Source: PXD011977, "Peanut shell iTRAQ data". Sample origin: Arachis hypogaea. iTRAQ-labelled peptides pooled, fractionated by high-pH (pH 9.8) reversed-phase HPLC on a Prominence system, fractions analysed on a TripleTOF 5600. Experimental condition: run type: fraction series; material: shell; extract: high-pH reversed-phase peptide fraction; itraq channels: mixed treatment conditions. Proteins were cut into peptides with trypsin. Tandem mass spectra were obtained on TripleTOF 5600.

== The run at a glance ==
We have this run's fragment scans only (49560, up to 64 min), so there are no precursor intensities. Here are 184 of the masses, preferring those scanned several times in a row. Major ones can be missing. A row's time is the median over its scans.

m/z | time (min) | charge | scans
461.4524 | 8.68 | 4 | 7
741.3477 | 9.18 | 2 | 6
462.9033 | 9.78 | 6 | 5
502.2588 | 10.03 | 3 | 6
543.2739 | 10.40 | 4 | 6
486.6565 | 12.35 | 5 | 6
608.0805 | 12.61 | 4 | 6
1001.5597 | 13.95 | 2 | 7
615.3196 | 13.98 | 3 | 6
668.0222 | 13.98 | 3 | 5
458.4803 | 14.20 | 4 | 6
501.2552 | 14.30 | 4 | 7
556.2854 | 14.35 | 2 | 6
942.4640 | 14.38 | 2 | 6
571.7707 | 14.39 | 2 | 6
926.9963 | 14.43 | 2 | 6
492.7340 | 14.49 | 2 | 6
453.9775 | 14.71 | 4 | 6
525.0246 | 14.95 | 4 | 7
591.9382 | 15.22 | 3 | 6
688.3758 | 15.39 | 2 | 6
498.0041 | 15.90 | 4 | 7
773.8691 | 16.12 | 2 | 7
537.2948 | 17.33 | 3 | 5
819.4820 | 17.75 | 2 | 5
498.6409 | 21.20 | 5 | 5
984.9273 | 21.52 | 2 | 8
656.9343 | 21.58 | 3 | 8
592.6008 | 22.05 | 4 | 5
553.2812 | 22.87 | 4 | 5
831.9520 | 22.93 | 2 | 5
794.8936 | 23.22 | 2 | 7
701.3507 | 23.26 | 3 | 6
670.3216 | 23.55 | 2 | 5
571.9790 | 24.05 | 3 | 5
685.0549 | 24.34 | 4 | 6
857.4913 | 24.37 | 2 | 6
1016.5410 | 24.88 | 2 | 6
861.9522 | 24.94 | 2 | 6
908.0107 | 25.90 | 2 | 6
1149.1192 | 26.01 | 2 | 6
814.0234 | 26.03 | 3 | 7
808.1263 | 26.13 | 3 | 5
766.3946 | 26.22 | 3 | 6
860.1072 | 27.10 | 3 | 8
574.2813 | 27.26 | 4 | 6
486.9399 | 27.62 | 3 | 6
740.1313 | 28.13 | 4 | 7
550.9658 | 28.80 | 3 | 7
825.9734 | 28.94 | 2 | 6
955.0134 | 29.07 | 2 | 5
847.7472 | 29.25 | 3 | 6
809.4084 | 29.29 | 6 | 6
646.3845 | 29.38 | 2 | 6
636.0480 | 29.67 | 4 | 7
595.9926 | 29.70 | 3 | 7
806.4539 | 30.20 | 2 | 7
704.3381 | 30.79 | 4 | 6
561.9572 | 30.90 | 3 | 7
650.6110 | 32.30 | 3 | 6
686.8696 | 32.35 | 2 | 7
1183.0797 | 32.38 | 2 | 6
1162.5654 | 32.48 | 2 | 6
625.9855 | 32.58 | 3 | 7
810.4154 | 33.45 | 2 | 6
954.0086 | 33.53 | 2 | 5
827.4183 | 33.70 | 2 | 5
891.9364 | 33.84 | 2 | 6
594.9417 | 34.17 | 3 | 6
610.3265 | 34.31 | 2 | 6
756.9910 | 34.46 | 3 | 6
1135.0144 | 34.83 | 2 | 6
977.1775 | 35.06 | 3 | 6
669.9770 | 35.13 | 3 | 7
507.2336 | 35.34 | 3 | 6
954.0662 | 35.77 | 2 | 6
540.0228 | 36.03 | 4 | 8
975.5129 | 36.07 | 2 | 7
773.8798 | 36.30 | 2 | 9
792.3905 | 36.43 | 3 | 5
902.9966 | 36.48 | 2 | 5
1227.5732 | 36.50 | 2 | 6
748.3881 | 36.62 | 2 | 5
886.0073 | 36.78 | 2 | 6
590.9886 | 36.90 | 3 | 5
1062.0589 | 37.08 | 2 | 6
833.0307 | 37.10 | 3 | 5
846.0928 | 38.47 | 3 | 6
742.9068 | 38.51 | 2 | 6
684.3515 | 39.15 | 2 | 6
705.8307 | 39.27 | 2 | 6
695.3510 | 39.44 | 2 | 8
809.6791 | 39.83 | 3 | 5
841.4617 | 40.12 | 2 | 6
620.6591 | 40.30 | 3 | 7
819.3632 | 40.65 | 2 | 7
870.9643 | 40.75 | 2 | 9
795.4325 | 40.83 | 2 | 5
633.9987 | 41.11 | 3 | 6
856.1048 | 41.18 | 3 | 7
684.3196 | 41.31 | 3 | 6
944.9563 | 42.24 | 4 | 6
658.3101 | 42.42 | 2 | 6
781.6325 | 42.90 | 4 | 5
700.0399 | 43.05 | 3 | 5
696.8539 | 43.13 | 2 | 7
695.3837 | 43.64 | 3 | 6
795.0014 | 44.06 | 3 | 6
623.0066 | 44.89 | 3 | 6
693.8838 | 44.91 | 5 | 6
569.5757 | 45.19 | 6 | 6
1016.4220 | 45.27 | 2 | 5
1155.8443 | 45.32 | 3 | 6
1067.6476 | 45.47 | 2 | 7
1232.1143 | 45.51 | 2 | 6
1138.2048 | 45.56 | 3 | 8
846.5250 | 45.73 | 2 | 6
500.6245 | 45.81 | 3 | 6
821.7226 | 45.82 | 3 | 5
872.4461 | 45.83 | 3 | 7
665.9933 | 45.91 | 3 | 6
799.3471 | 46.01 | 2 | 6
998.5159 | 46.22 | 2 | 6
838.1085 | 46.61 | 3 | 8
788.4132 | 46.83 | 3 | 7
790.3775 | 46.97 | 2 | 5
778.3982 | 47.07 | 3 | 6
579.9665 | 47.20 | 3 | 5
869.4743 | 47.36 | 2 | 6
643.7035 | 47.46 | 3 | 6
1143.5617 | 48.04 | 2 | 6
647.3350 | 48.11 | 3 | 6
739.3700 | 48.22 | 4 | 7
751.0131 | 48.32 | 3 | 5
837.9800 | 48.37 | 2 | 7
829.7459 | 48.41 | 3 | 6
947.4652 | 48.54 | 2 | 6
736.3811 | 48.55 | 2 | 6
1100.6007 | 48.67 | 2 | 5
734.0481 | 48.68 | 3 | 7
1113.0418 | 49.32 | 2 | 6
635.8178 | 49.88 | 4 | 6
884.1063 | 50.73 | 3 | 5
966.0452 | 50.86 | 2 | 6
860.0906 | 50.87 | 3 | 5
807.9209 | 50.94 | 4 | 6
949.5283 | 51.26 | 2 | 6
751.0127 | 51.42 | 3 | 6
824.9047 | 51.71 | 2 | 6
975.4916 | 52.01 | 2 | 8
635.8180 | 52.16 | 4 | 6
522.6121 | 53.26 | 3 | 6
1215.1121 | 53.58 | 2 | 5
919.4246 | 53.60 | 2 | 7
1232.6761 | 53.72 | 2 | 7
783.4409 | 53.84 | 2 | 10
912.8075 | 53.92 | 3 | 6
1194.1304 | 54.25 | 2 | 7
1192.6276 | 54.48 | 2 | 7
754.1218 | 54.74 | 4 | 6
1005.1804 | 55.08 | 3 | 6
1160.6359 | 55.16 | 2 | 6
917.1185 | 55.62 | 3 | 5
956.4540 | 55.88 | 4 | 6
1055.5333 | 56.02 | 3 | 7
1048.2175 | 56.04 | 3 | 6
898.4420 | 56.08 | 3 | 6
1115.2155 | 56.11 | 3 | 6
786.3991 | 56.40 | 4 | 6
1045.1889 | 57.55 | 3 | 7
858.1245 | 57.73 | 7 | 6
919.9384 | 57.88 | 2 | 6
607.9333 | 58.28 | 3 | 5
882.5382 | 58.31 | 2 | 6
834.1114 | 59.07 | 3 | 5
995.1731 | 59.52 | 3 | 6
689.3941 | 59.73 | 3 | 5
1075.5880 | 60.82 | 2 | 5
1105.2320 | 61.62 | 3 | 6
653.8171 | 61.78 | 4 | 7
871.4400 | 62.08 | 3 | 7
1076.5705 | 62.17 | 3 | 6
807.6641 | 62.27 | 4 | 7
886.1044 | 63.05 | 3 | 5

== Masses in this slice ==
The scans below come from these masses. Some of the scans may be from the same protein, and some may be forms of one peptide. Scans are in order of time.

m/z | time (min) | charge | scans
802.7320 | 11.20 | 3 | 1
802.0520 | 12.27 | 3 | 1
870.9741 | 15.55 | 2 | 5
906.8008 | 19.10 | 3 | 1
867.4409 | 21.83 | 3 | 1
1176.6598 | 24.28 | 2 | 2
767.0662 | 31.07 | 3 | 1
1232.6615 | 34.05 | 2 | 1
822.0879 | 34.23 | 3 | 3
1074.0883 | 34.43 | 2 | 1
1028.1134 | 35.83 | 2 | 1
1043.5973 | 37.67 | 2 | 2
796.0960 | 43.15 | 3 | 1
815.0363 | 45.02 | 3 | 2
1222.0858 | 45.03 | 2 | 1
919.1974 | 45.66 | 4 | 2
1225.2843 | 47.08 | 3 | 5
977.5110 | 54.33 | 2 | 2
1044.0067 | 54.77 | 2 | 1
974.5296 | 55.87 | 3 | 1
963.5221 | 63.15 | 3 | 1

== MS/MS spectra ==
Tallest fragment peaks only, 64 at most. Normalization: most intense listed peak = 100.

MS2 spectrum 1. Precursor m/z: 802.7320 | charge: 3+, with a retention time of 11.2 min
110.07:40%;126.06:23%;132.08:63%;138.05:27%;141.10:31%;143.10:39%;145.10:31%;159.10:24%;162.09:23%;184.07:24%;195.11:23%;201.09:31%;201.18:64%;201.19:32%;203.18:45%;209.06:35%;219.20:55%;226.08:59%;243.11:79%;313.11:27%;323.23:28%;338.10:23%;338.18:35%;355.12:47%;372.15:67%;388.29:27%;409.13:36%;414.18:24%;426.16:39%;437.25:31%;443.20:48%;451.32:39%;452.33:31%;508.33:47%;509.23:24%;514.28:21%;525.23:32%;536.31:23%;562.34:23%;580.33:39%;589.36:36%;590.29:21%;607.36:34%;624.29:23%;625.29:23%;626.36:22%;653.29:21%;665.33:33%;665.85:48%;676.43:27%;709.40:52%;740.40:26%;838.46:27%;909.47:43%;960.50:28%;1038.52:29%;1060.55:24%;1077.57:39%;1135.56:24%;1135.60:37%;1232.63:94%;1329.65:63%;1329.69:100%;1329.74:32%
Fragment matches: 451.32 is y1, 709.40 is y3, 838.46 is y4, 909.47 is y5, 1038.52 is y6, 1135.56 is y7, 1232.63 is y8, 1329.69 is y9, 665.33 is y9^2, 243.11 is b2, 372.15 is b3, 443.20 is b4, 740.40 is b7, 1077.57 is b10, 562.34 is y2-H2O, 226.08 is b2-NH3, 355.12 is b3-NH3, 426.16 is b4-NH3, 525.23 is b5-NH3, 624.29 is b6-NH3, 960.50 is b9-H2O, 1060.55 is b10-NH3, 195.11 is internal PP, 201.09 is internal EA, 338.18 is internal VTH, 437.25 is internal VVTH, 110.07 is imm H
Proposed peptides: {"NQEAVVVTHVPPPEAEEEK(itraq8)": 0.99}

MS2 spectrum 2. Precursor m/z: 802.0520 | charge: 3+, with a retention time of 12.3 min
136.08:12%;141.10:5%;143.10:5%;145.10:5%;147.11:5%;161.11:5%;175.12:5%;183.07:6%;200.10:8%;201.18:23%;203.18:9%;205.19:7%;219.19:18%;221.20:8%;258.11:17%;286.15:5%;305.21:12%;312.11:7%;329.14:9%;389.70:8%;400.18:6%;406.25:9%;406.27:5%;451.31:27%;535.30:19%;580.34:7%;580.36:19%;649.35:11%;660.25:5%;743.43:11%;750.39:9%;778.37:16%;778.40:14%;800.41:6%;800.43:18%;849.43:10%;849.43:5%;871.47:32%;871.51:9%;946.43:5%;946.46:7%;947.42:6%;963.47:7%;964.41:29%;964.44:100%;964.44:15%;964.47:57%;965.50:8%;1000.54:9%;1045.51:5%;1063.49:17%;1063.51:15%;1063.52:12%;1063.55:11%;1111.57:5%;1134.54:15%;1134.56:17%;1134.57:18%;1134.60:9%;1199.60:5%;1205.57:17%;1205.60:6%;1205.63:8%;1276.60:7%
Fragment matches: 451.31 is y1, 580.36 is y2, 743.43 is y3, 800.43 is y4, 871.47 is y5, 1000.54 is y6, 1199.60 is y8, 406.25 is b1, 535.30 is b2, 649.35 is b3, 778.40 is b4, 849.43 is b5, 964.44 is b6, 1063.52 is b7, 1134.56 is b8, 1205.60 is b9, 1276.60 is b10, 1111.57 is y7-NH3, 946.43 is b6-H2O, 947.42 is b6-NH3, 1045.51 is b7-H2O, 750.39 is a4, 258.11 is internal EAG, 329.14 is internal AQE, 400.18 is internal AAQE, 136.08 is imm Y
Proposed peptides: {"(itraq8)-TENEADVAAAQEAGYEK(itraq8)": 0.99}

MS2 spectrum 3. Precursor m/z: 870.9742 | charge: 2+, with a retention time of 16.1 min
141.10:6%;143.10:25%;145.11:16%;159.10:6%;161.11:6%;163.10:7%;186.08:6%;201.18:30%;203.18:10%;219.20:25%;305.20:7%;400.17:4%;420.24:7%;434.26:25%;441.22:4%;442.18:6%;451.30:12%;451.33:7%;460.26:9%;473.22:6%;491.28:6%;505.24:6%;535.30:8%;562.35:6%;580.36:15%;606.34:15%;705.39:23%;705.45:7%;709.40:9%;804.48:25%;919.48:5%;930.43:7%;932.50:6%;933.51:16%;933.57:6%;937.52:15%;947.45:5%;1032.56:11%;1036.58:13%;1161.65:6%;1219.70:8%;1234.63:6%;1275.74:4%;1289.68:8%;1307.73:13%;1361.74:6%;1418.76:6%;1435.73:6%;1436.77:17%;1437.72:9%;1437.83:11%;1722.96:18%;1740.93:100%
Fragment matches: 451.33 is y1, 580.36 is y2, 709.40 is y3, 937.52 is y5, 1036.58 is y6, 1307.73 is y9, 434.26 is b1, 535.30 is b2, 606.34 is b3, 705.39 is b4, 804.48 is b5, 933.51 is b6, 1032.56 is b7, 1161.65 is b8, 562.35 is y2-H2O, 919.48 is y5-H2O, 460.26 is y5-H2O^2, 1289.68 is y9-H2O
Proposed peptides: {"(itraq8)-ETAVVEVEEK(itraq8)": 0.99}

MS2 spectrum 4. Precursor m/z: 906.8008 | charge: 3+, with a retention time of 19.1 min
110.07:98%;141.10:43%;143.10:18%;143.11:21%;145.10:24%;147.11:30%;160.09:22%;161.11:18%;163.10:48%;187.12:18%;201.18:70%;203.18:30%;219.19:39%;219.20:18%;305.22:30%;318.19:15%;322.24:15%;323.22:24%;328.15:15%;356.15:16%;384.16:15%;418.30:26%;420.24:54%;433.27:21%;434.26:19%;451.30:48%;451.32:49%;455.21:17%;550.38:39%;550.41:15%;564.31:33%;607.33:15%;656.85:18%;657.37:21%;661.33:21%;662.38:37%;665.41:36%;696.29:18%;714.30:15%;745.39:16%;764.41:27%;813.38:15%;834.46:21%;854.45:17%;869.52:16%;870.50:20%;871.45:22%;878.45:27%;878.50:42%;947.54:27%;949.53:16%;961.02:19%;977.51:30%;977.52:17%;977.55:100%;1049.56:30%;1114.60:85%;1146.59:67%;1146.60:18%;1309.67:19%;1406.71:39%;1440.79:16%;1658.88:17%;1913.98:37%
Fragment matches: 451.32 is y1, 1049.56 is y6, 1146.60 is y7, 1309.67 is y8, 1406.71 is y9, 871.45 is y12^2, 433.27 is b1, 564.31 is b2, 764.41 is b4, 878.45 is b5, 977.55 is b6, 1114.60 is b7, 607.33 is b8^2, 656.85 is b9^2, 356.15 is internal PEE, 696.29 is internal PPEEQD, 110.07 is imm H, 305.22 is cleaved tag
Proposed peptides: {"(itraq8)-QMVTNVHVVPYPPEEQDK(itraq8)": 0.99}

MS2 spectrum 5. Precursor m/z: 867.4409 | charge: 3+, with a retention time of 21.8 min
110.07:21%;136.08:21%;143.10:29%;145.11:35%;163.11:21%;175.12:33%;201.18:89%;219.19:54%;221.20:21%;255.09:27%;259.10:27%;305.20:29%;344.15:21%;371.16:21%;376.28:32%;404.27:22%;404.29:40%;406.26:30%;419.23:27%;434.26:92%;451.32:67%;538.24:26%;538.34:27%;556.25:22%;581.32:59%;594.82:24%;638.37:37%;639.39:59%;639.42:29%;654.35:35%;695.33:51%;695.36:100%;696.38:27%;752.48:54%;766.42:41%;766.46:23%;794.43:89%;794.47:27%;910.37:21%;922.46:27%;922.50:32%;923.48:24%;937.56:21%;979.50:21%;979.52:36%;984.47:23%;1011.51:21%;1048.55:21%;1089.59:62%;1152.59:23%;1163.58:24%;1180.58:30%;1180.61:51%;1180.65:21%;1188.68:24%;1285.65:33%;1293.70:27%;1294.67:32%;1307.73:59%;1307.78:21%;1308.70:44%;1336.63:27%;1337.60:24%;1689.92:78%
Fragment matches: 451.32 is y1, 538.34 is y2, 639.39 is y3, 752.48 is y4, 937.56 is y6, 654.35 is y10^2, 434.26 is b1, 581.32 is b2, 695.36 is b3, 794.43 is b4, 922.50 is b5, 979.52 is b6, 1180.58 is b8, 1048.55 is b7-H2O, 1163.58 is b8-NH3, 406.26 is a1, 1152.59 is a8, 344.15 is internal GTNA, 371.16 is internal PN(deam)GT
Proposed peptides: {"(itraq8)-EFNVQGSNLPN(deam)GTNAITSK(itraq8)": 0.90}

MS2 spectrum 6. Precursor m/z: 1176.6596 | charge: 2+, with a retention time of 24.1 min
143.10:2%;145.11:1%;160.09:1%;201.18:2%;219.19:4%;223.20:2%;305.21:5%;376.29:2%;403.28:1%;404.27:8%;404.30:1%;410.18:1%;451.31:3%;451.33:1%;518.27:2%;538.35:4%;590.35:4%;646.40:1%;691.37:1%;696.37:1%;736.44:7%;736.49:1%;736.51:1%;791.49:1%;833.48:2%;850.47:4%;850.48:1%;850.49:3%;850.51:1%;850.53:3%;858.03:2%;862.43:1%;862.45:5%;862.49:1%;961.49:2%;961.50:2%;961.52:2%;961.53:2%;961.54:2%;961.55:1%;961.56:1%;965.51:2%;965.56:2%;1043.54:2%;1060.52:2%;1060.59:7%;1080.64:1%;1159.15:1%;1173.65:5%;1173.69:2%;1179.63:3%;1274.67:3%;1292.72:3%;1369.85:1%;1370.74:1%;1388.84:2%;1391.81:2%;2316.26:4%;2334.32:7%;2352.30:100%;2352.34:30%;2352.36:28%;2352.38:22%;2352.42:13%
Fragment matches: 451.31 is y1, 538.35 is y2, 736.44 is y4, 850.49 is y5, 965.51 is y6, 1179.63 is y8, 1292.72 is y9, 1391.81 is y10, 404.27 is b1, 590.35 is b3, 691.37 is b4, 862.45 is b6, 961.53 is b7, 1060.59 is b8, 1173.69 is b9, 1274.67 is b10, 833.48 is y5-NH3, 1043.54 is b8-NH3, 1369.85 is b11-H2O, 1370.74 is b11-NH3, 376.29 is a1, 2352.30 is precursor, 305.21 is cleaved tag
Proposed peptides: {"(itraq8)-VGETGNVVLTIDNPTSK(itraq8)": 0.99}

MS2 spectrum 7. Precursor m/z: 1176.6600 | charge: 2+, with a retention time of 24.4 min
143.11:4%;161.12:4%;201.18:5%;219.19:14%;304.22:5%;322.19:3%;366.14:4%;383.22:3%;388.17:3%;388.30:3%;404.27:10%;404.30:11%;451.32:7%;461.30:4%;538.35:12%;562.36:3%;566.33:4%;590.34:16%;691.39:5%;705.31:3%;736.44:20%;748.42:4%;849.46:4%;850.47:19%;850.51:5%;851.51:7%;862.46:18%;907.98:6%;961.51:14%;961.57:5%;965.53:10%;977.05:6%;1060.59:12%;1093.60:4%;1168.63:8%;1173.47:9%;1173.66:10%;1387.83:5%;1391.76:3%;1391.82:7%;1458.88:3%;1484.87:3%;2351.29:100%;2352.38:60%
Same precursor as scan 6 and at about the same time. Shared peaks include that scan's b8, b9, y1, y2, y4, y5, y6 and y10.
Fragment matches: 451.32 is y1, 538.35 is y2, 736.44 is y4, 850.51 is y5, 965.53 is y6, 1391.82 is y10, 404.27 is b1, 461.30 is b2, 590.34 is b3, 691.39 is b4, 748.42 is b5, 862.46 is b6, 961.51 is b7, 1060.59 is b8, 1173.66 is b9, 1387.83 is b11, 1484.87 is b12-H2O, 562.36 is a3
Proposed peptides: {"(itraq8)-VGETGNVVLTIDNPTSK(itraq8)": 0.99}

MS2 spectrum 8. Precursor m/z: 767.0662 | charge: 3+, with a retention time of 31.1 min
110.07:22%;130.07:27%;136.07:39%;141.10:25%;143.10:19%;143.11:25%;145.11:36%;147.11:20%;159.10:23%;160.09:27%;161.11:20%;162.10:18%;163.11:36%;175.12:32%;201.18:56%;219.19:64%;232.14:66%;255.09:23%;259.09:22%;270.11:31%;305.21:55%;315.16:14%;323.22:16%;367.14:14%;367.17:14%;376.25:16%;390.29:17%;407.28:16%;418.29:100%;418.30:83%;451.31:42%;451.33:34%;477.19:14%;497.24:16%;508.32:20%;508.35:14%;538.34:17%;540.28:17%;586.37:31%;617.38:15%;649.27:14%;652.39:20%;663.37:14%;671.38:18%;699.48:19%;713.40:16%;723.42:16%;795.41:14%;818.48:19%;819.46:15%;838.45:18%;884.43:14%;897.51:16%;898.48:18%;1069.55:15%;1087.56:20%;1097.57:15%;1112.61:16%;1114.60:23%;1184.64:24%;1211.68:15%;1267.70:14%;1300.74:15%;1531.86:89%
Fragment matches: 451.33 is y1, 508.35 is y2, 671.38 is y3, 818.48 is y4, 1087.56 is y7, 1184.64 is y8, 418.30 is b1, 586.37 is b3, 699.48 is b4, 1114.60 is b8, 1211.68 is b9, 1069.55 is y7-H2O, 1097.57 is b8-NH3, 390.29 is a1, 270.11 is internal DGP, 367.17 is internal DGPP, 136.07 is imm Y, 305.21 is cleaved tag
Proposed peptides: {"(itraq8)-LPALQDDGPPGDFYGK(itraq8) isolated at M+1": 0.98}

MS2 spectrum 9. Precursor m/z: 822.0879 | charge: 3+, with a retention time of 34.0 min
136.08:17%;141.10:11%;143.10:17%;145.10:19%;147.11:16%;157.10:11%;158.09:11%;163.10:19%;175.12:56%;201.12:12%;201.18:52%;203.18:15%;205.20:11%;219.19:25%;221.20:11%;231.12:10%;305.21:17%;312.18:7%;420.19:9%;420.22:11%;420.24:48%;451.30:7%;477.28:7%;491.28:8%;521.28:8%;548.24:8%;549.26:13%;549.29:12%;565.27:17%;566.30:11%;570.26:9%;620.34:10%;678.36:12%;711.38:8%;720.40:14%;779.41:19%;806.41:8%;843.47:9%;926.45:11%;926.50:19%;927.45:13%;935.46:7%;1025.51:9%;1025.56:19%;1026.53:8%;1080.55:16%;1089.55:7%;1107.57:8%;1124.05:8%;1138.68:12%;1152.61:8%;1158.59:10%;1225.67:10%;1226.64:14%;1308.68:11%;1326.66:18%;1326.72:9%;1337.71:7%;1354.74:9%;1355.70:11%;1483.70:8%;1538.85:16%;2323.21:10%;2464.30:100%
Fragment matches: 175.12 is y1, 565.27 is y4, 678.36 is y5, 779.41 is y6, 926.50 is y7, 1025.56 is y8, 1138.68 is y9, 1225.67 is y10, 1354.74 is y11, 1483.70 is y12, 420.24 is b1, 549.29 is b2, 620.34 is b5^2, 1326.72 is b6, 720.40 is b7^2, 1538.85 is b8, 843.47 is b9^2, 158.09 is y1-NH3, 420.19 is y3-NH3, 548.24 is y4-NH3, 1337.71 is y11-NH3, 1308.68 is b6-H2O, 711.38 is b7-H2O^2, 521.28 is a2
Proposed peptides: {"(itraq8)-DEK(itraq8)EESLVFTLQFDR": 0.99}

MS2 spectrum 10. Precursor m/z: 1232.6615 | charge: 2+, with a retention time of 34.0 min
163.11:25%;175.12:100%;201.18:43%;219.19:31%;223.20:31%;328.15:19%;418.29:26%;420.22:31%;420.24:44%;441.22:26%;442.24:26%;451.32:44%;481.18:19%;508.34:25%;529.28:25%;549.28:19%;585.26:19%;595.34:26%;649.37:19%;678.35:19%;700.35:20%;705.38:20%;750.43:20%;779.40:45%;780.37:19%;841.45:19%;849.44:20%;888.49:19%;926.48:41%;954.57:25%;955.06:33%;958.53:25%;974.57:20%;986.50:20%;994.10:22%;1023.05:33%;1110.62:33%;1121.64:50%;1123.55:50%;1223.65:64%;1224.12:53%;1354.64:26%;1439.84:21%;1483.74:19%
The same neutral mass as scan 9, at another charge and at about the same time. Recurring here: scan 9's b1, b2, y1, y5, y6 and y7.
Fragment matches: 175.12 is y1, 678.35 is y5, 779.40 is y6, 926.48 is y7, 1483.74 is y12, 958.53 is y13^2, 1023.05 is y14^2, 420.24 is b1, 549.28 is b2, 1110.62 is b4, 1223.65 is precursor-H2O^2, 1224.12 is precursor-NH3^2
Proposed peptides: {"(itraq8)-DEK(itraq8)EESLVFTLQFDR": 0.99}

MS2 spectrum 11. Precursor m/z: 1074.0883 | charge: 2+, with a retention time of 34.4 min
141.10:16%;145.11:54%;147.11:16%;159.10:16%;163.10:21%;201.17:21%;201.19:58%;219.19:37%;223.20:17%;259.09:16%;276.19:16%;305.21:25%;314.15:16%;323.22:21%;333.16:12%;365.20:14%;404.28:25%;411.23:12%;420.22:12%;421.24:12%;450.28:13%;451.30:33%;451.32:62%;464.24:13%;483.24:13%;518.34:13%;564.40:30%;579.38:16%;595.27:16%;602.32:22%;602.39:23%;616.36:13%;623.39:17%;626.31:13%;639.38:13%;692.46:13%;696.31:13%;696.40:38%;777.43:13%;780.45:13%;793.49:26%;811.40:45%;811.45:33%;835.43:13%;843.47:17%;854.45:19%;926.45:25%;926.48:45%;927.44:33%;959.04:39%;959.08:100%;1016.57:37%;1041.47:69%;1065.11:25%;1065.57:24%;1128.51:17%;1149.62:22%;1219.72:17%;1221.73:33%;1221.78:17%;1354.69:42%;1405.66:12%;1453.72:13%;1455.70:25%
Fragment matches: 451.32 is y1, 564.40 is y2, 692.46 is y3, 793.49 is y4, 1221.73 is y8, 959.08 is y14^2, 1016.57 is y15^2, 811.45 is b7, 926.45 is b8, 1041.47 is b9, 1128.51 is b10, 1354.69 is b12, 1455.70 is b13, 602.39 is y8-H2O^2, 1065.11 is precursor-H2O^2, 1065.57 is precursor-NH3^2, 305.21 is cleaved tag
Proposed peptides: {"DDLRLPTDDSLLTQIK(itraq8)": 0.99}

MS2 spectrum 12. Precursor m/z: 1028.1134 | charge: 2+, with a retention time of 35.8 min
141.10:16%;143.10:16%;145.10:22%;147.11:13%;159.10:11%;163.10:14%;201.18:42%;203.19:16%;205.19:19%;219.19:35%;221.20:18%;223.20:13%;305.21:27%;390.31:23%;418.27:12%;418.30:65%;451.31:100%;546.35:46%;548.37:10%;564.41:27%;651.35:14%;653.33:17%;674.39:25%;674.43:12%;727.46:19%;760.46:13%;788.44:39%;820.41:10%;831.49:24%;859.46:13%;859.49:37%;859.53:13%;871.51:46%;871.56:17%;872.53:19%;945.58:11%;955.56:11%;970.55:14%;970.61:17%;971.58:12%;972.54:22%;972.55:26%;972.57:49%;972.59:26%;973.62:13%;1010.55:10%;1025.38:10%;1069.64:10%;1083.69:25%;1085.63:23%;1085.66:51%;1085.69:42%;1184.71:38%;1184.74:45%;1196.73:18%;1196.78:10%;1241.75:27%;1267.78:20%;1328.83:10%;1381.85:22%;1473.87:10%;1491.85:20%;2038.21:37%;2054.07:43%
Fragment matches: 451.31 is y1, 564.41 is y2, 727.46 is y3, 871.51 is y5, 970.61 is y6, 1083.69 is y7, 1196.78 is y8, 1267.78 is y9, 1381.85 is y10, 418.30 is b1, 546.35 is b2, 674.43 is b3, 788.44 is b4, 859.49 is b5, 972.57 is b6, 1085.66 is b7, 1184.74 is b8, 1241.75 is b9, 1328.83 is b10, 1491.85 is b11, 955.56 is b6-NH3, 1473.87 is b11-H2O, 390.31 is a1, 760.46 is a4, 831.49 is a5, 305.21 is cleaved tag
Proposed peptides: {"(itraq8)-LQQNALLVGSYLK(itraq8)": 0.99}

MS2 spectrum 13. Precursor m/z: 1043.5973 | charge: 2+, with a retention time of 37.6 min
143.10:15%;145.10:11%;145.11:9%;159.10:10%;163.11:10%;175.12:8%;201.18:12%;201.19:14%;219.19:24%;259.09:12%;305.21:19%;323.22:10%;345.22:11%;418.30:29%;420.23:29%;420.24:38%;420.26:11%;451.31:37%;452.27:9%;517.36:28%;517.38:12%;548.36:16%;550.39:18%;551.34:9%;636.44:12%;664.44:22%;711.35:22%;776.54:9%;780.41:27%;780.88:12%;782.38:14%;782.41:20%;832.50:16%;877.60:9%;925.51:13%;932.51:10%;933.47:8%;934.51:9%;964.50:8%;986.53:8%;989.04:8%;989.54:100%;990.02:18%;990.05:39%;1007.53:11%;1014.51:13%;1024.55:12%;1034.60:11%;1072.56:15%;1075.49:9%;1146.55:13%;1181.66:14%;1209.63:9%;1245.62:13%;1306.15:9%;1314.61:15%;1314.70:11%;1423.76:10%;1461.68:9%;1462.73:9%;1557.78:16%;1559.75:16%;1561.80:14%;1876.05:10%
Fragment matches: 451.31 is y1, 550.39 is y2, 776.54 is y4, 877.60 is y5, 420.24 is b1, 711.35 is b4, 925.51 is b6, 1072.56 is b7, 1209.63 is b8, 1423.76 is b10, 1034.60 is precursor-H2O^2, 305.21 is cleaved tag
Proposed peptides: {"(itraq8)-N(deam)AGYTIFHTLIVK(itraq8)": 0.99}

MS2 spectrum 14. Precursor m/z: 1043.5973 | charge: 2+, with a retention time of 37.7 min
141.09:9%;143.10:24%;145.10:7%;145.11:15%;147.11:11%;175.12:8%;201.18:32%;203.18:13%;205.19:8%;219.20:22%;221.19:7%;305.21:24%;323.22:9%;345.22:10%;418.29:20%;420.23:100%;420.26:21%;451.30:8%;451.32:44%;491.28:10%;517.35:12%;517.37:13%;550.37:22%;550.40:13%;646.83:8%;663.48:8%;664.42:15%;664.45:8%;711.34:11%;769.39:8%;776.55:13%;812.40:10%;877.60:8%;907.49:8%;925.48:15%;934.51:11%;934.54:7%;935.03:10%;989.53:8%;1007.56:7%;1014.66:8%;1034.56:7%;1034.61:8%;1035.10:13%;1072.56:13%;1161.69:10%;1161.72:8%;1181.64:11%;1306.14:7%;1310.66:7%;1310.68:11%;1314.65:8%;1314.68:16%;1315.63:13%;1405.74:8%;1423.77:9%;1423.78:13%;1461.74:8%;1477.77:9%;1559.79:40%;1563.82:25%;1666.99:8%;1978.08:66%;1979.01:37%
The same precursor as scan 13 and at about the same time. Recurring here: scan 13's b1, b4, b7, b10, y1, y2, y4 and y5.
Fragment matches: 451.32 is y1, 550.40 is y2, 663.48 is y3, 776.55 is y4, 877.60 is y5, 1014.66 is y6, 1161.72 is y7, 1666.99 is y12, 420.23 is b1, 491.28 is b2, 711.34 is b4, 812.40 is b5, 925.48 is b6, 1072.56 is b7, 1310.66 is b9, 1423.77 is b10, 907.49 is b6-H2O, 646.83 is b9-H2O^2, 1405.74 is b10-H2O, 1034.61 is precursor-H2O^2, 1035.10 is precursor-NH3^2, 305.21 is cleaved tag
Proposed peptides: {"(itraq8)-N(deam)AGYTIFHTLIVK(itraq8)": 0.99}

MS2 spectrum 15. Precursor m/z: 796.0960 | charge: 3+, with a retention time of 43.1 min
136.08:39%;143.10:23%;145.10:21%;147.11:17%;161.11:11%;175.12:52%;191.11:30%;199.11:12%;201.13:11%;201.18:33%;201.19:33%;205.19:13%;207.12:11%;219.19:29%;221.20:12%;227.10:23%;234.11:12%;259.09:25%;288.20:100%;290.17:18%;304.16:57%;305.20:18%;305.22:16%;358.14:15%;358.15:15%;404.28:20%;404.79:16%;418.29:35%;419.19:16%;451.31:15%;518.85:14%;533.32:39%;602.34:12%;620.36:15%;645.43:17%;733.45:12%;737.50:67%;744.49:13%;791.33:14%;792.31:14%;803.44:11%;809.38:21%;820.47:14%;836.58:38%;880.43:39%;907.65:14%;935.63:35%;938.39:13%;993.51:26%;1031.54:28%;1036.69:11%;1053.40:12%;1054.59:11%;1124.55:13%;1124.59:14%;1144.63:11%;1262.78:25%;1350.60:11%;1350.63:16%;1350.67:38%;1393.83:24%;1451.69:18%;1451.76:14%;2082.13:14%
Fragment matches: 175.12 is y1, 288.20 is y2, 809.38 is y6, 880.43 is y7, 993.51 is y8, 1124.55 is y9, 1350.67 is y11, 1451.69 is y12, 737.50 is b1, 836.58 is b2, 935.63 is b3, 1036.69 is b4, 518.85 is b4^2, 1262.78 is b6, 1393.83 is b7, 2082.13 is b13-NH3, 907.65 is a3, 358.14 is internal PEM, 305.20 is cleaved tag
Proposed peptides: {"(itraq8)-K(itraq8)VVTPEMLAFMQDLR": 0.99}

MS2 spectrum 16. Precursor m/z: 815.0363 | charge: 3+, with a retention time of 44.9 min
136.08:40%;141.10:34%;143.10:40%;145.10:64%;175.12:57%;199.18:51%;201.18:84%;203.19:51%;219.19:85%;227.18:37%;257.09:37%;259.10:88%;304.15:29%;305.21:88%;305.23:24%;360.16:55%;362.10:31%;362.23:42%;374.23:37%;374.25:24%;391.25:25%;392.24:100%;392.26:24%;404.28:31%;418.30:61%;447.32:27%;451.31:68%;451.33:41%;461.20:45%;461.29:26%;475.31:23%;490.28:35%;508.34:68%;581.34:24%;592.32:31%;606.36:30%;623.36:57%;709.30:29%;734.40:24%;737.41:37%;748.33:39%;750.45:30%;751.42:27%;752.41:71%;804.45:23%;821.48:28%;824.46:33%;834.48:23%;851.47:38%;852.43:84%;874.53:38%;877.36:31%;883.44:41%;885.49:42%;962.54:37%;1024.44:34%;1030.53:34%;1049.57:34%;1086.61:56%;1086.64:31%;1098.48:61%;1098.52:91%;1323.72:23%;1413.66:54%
Fragment matches: 451.33 is y1, 508.34 is y2, 623.36 is y3, 752.41 is y4, 883.44 is y5, 1030.53 is y6, 392.24 is b1, 737.41 is b4, 852.43 is b5, 1098.52 is b7, 1413.66 is b10, 606.36 is y3-NH3, 734.40 is y4-H2O, 461.29 is a2, 360.16 is internal MDL, 362.10 is internal DMD, 461.20 is internal PTFD, 305.21 is cleaved tag
Proposed peptides: {"(itraq8)-SPTFDMDLSDFMEDGK(itraq8)": 0.99}

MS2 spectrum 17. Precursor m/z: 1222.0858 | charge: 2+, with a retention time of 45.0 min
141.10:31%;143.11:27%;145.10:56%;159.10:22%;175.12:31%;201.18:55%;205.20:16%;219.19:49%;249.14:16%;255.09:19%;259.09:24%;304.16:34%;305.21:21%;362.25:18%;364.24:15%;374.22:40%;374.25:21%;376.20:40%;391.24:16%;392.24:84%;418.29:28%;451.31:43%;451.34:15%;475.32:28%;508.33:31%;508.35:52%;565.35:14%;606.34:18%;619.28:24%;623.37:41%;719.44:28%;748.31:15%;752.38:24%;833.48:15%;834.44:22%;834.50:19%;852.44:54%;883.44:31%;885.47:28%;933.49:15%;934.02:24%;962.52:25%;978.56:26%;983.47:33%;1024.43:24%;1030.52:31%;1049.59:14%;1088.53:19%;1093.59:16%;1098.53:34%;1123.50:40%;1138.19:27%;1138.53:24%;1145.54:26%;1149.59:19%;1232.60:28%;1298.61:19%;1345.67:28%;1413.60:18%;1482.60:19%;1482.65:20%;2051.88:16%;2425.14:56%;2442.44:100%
Same neutral mass as scan 16, at another charge and at about the same time. Recurring here: that scan's b1, b5, b7, y2, y3, y5 and y6.
Fragment matches: 451.31 is y1, 508.35 is y2, 623.37 is y3, 752.38 is y4, 883.44 is y5, 1030.52 is y6, 1145.54 is y7, 1232.60 is y8, 1345.67 is y9, 2051.88 is y15, 392.24 is b1, 852.44 is b5, 983.47 is b6, 1098.53 is b7, 1298.61 is b9, 1413.60 is b10, 606.34 is y3-NH3, 834.44 is b5-H2O, 364.24 is a1, 305.21 is cleaved tag
Proposed peptides: {"(itraq8)-SPTFDMDLSDFMEDGK(itraq8)": 0.99}

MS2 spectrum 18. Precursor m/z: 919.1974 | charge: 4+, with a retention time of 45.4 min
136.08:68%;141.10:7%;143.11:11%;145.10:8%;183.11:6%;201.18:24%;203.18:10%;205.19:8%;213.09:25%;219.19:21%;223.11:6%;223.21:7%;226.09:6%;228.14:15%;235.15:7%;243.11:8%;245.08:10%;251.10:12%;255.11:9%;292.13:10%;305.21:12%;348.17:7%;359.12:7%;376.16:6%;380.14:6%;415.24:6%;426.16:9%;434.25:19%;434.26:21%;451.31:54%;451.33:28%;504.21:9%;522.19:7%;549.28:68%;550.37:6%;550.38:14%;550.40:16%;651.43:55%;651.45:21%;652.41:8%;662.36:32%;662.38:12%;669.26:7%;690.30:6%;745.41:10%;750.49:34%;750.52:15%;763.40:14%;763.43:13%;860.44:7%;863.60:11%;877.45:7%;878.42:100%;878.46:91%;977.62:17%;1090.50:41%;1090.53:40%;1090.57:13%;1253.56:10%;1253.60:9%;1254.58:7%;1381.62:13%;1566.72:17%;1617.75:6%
Fragment matches: 451.31 is y1, 550.38 is y2, 651.43 is y3, 750.49 is y4, 863.60 is y5, 977.62 is y6, 434.26 is b1, 549.28 is b2, 662.36 is b3, 763.40 is b4, 878.46 is b5, 1090.53 is b7, 1253.60 is b8, 1381.62 is b9, 1566.72 is b11, 745.41 is b4-H2O, 860.44 is b5-H2O, 213.09 is internal DP, 228.14 is internal NL, 243.11 is internal QN, 245.08 is internal DE, 251.10 is internal SY, 292.13 is internal YQ, 359.12 is internal DEN, 426.16 is internal FYD, 504.21 is internal PDYQ, 136.08 is imm Y, 305.21 is cleaved tag
Proposed peptides: {"(itraq8)-EDITDPDYQNASYVFYDENLNLVTVK(itraq8)": 0.99}

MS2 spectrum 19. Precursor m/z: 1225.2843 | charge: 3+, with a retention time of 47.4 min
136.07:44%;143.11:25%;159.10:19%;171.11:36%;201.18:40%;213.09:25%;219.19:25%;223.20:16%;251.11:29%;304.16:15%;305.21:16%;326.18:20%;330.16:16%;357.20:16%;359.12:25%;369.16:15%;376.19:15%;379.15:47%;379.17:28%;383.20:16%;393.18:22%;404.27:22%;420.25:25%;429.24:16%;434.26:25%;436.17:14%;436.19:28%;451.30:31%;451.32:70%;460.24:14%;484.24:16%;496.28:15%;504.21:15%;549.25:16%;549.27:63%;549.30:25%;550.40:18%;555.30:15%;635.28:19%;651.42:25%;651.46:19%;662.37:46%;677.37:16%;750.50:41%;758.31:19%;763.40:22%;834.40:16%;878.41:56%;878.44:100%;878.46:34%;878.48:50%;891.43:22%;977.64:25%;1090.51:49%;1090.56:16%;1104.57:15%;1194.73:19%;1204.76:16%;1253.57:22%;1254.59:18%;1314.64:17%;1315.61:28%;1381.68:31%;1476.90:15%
Same neutral mass as scan 18, at another charge, but 2 min later. Shared peaks include that scan's b2, b3, b4, b7, y1, y3, y4 and y6.
Fragment matches: 451.32 is y1, 550.40 is y2, 651.42 is y3, 750.50 is y4, 977.64 is y6, 1204.76 is y8, 434.26 is b1, 549.27 is b2, 662.37 is b3, 763.40 is b4, 878.44 is b5, 1090.51 is b7, 1253.57 is b8, 1381.68 is b9, 359.12 is internal DEN, 504.21 is internal PDYQ, 136.07 is imm Y, 305.21 is cleaved tag, 1254.59 is b8+i
Proposed peptides: {"(itraq8)-EDITDPDYQNASYVFYDENLNLVTVK(itraq8)": 0.99}

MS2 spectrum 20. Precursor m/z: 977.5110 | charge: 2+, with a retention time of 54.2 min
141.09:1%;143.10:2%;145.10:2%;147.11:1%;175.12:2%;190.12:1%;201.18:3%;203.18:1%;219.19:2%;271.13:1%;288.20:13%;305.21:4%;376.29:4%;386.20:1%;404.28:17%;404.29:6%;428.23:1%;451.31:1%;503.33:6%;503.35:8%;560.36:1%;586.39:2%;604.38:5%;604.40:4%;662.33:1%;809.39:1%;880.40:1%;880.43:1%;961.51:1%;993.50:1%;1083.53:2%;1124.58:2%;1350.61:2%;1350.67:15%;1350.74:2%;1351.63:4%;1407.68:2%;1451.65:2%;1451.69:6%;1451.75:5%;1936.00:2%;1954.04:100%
Compared with scan 15, this peptide measures about 432.26 Da lighter. Shared peaks include that scan's y1, y2, y6, y7, y8, y11 and y12.
Fragment matches: 175.12 is y1, 288.20 is y2, 662.33 is y5, 809.39 is y6, 880.43 is y7, 993.50 is y8, 1124.58 is y9, 1350.67 is y11, 1451.69 is y12, 404.28 is b1, 503.35 is b2, 604.40 is b3, 961.51 is b6, 386.20 is y3-NH3, 586.39 is b3-H2O, 376.29 is a1, 1954.04 is precursor, 305.21 is cleaved tag
Proposed peptides: {"(itraq8)-VVTPEMLAFMQDLR": 0.99}

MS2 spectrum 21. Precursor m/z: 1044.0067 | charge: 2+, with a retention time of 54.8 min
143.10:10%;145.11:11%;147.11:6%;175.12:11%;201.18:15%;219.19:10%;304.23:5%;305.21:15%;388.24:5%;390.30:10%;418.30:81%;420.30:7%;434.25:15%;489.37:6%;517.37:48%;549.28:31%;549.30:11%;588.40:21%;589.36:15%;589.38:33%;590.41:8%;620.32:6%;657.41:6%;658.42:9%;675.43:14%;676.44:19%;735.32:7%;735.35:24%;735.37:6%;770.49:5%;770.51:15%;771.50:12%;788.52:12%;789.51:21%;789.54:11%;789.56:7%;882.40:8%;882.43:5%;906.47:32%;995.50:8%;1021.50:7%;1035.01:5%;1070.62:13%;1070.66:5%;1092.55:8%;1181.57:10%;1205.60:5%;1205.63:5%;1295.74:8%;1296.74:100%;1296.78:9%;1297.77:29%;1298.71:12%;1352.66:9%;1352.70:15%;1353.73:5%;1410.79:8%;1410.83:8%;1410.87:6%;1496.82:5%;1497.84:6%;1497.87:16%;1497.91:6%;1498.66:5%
Fragment matches: 175.12 is y1, 589.36 is y5, 906.47 is y8, 1021.50 is y9, 1092.55 is y10, 1205.63 is y11, 1352.70 is y12, 434.25 is b1, 549.28 is b2, 620.32 is b3, 735.35 is b4, 882.40 is b5, 995.50 is b6, 1181.57 is b8, 1498.66 is b11, 1035.01 is precursor-H2O^2, 305.21 is cleaved tag
Proposed peptides: {"(itraq8)-EDADFLADAMDLTLSR": 0.99}

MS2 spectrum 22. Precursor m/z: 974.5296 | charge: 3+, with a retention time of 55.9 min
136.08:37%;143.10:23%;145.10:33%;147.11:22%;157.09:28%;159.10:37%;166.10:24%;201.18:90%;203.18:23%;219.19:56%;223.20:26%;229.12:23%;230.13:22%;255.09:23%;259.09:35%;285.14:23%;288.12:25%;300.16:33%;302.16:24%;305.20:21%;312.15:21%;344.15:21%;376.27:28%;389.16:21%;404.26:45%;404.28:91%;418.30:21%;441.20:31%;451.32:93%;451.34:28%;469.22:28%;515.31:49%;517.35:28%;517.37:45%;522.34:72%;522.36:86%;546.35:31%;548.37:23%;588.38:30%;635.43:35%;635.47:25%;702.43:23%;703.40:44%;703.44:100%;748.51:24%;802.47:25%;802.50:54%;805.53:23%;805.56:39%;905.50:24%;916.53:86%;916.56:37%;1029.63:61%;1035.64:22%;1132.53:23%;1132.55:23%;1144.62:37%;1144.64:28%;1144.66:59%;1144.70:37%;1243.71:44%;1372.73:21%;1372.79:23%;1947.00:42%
Fragment matches: 451.32 is y1, 522.36 is y2, 635.43 is y3, 748.51 is y4, 805.56 is y5, 1035.64 is y7, 404.28 is b1, 517.37 is b2, 588.38 is b3, 703.44 is b4, 802.50 is b5, 916.53 is b6, 1029.63 is b7, 916.56 is y6-H2O, 288.12 is internal ESA
Proposed peptides: {"(itraq8)-VIADVNINVESAEIDTEGLIAK(itraq8)": 0.99}

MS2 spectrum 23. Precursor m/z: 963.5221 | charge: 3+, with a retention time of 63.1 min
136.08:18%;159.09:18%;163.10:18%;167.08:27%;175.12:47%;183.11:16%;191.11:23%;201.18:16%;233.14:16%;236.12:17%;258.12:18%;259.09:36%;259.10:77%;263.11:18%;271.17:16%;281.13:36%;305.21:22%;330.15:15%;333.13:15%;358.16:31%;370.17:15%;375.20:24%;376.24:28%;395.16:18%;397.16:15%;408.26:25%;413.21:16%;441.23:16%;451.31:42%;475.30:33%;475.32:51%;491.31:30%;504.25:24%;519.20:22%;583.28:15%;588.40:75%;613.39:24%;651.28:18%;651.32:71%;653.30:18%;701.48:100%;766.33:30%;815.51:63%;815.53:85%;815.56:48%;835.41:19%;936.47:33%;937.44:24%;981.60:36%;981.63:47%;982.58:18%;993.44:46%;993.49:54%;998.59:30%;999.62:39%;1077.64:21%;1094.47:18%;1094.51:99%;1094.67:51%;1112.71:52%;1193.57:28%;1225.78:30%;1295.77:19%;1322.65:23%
Fragment matches: 175.12 is y1, 375.20 is y3, 504.25 is y4, 651.32 is y5, 766.33 is y6, 936.47 is y8, 993.49 is y9, 1094.51 is y10, 1193.57 is y11, 1322.65 is y12, 376.24 is b1, 475.32 is b2, 588.40 is b3, 701.48 is b4, 815.53 is b5, 999.62 is b7, 1112.71 is b8, 1225.78 is b9, 358.16 is y3-NH3, 653.30 is y12-NH3^2, 981.60 is b7-H2O, 982.58 is b7-NH3, 1094.67 is b8-H2O, 263.11 is internal DF, 305.21 is cleaved tag
Proposed peptides: {"(itraq8)-AVLLNPSILLLDEVTGGLDFEAER": 0.99}

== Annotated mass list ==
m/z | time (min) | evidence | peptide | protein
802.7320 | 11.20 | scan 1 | NQEAVVVTHVPPPEAEEEK(itraq8) | Patellin-3 (A0A445DT01)
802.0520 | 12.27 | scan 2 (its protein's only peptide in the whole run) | (itraq8)-TENEADVAAAQEAGYEK(itraq8) | Delta-1-pyrroline-5-carboxylate synthase (A0A445DQM8) (rests on one peptide)
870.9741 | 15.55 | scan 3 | (itraq8)-ETAVVEVEEK(itraq8) | Patellin-3 (A0A445DT01)
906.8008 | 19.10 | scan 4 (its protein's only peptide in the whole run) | (itraq8)-QMVTNVHVVPYPPEEQDK(itraq8) | Peptidase A1 domain-containing protein (A0A445ANX3) (rests on one peptide)
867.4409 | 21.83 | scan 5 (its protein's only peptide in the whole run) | (itraq8)-EFNVQGSNLPN(deam)GTNAITSK(itraq8) | type I protein arginine methyltransferase (A0A445DIK1) (rests on one peptide)
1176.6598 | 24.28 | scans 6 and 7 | (itraq8)-VGETGNVVLTIDNPTSK(itraq8) | Patellin-3 (A0A445DT01)
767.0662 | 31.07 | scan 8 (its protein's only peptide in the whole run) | (itraq8)-LPALQDDGPPGDFYGK(itraq8) isolated at M+1 | RNA helicase (A0A445CN09) (rests on one peptide)
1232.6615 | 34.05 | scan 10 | (itraq8)-DEK(itraq8)EESLVFTLQFDR | Tyrosinase copper-binding domain-containing protein (A0A445DP80)
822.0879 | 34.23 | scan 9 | (itraq8)-DEK(itraq8)EESLVFTLQFDR | Tyrosinase copper-binding domain-containing protein (A0A445DP80)
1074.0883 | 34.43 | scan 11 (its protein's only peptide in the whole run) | DDLRLPTDDSLLTQIK(itraq8) | IF5A (rests on one peptide)
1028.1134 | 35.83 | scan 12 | (itraq8)-LQQNALLVGSYLK(itraq8) | alanine--glyoxylate transaminase (A0A445AL94)
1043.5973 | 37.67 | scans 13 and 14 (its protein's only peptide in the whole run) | (itraq8)-N(deam)AGYTIFHTLIVK(itraq8) | Stem 28 kDa glycoprotein (A0A444XCQ6) (rests on one peptide)
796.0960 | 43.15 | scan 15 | (itraq8)-K(itraq8)VVTPEMLAFMQDLR | Phosphomannomutase (A0A1N7TA48)
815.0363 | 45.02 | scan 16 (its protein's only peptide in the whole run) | (itraq8)-SPTFDMDLSDFMEDGK(itraq8) | L-arabinokinase (A0A444YUF6) (rests on one peptide)
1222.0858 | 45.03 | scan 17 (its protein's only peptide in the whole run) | (itraq8)-SPTFDMDLSDFMEDGK(itraq8) | L-arabinokinase (A0A444YUF6) (rests on one peptide)
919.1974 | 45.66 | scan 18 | (itraq8)-EDITDPDYQNASYVFYDENLNLVTVK(itraq8) | Tyrosinase copper-binding domain-containing protein (A0A445DP80)
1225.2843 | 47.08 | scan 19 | (itraq8)-EDITDPDYQNASYVFYDENLNLVTVK(itraq8) | Tyrosinase copper-binding domain-containing protein (A0A445DP80)
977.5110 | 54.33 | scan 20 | (itraq8)-VVTPEMLAFMQDLR | Phosphomannomutase (A0A1N7TA48)
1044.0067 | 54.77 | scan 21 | (itraq8)-EDADFLADAMDLTLSR | alanine--glyoxylate transaminase (A0A445AL94)
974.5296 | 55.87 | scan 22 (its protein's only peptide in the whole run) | (itraq8)-VIADVNINVESAEIDTEGLIAK(itraq8) | ACT domain-containing protein ACR (A0A6B9VCD4) (rests on one peptide)
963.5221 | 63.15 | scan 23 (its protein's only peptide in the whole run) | (itraq8)-AVLLNPSILLLDEVTGGLDFEAER | ABC transporter B family member (A0A445DAD5) (rests on one peptide)

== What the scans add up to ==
- Scans 1, 3, 6 and 7: 3 peptides of Patellin-3 (Ahy_A03g012295, A0A445DT01). These scans cover residues 9-27, 129-138 and 500-516 of its 532 residues.
- Scans 9, 10, 18 and 19: 2 peptides of Tyrosinase copper-binding domain-containing protein (Ahy_A03g010959, A0A445DP80). These scans cover residues 370-395 and 466-480 of its 573 residues.
- Scans 12 and 21: 2 peptides of alanine--glyoxylate transaminase (Ahy_B02g061478, A0A445AL94). These scans cover residues 374-386 and 462-477 of its 478 residues.
- Scans 15 and 20: 2 peptides of Phosphomannomutase (A0A1N7TA48). These scans cover residues 23-37 of its 247 residues.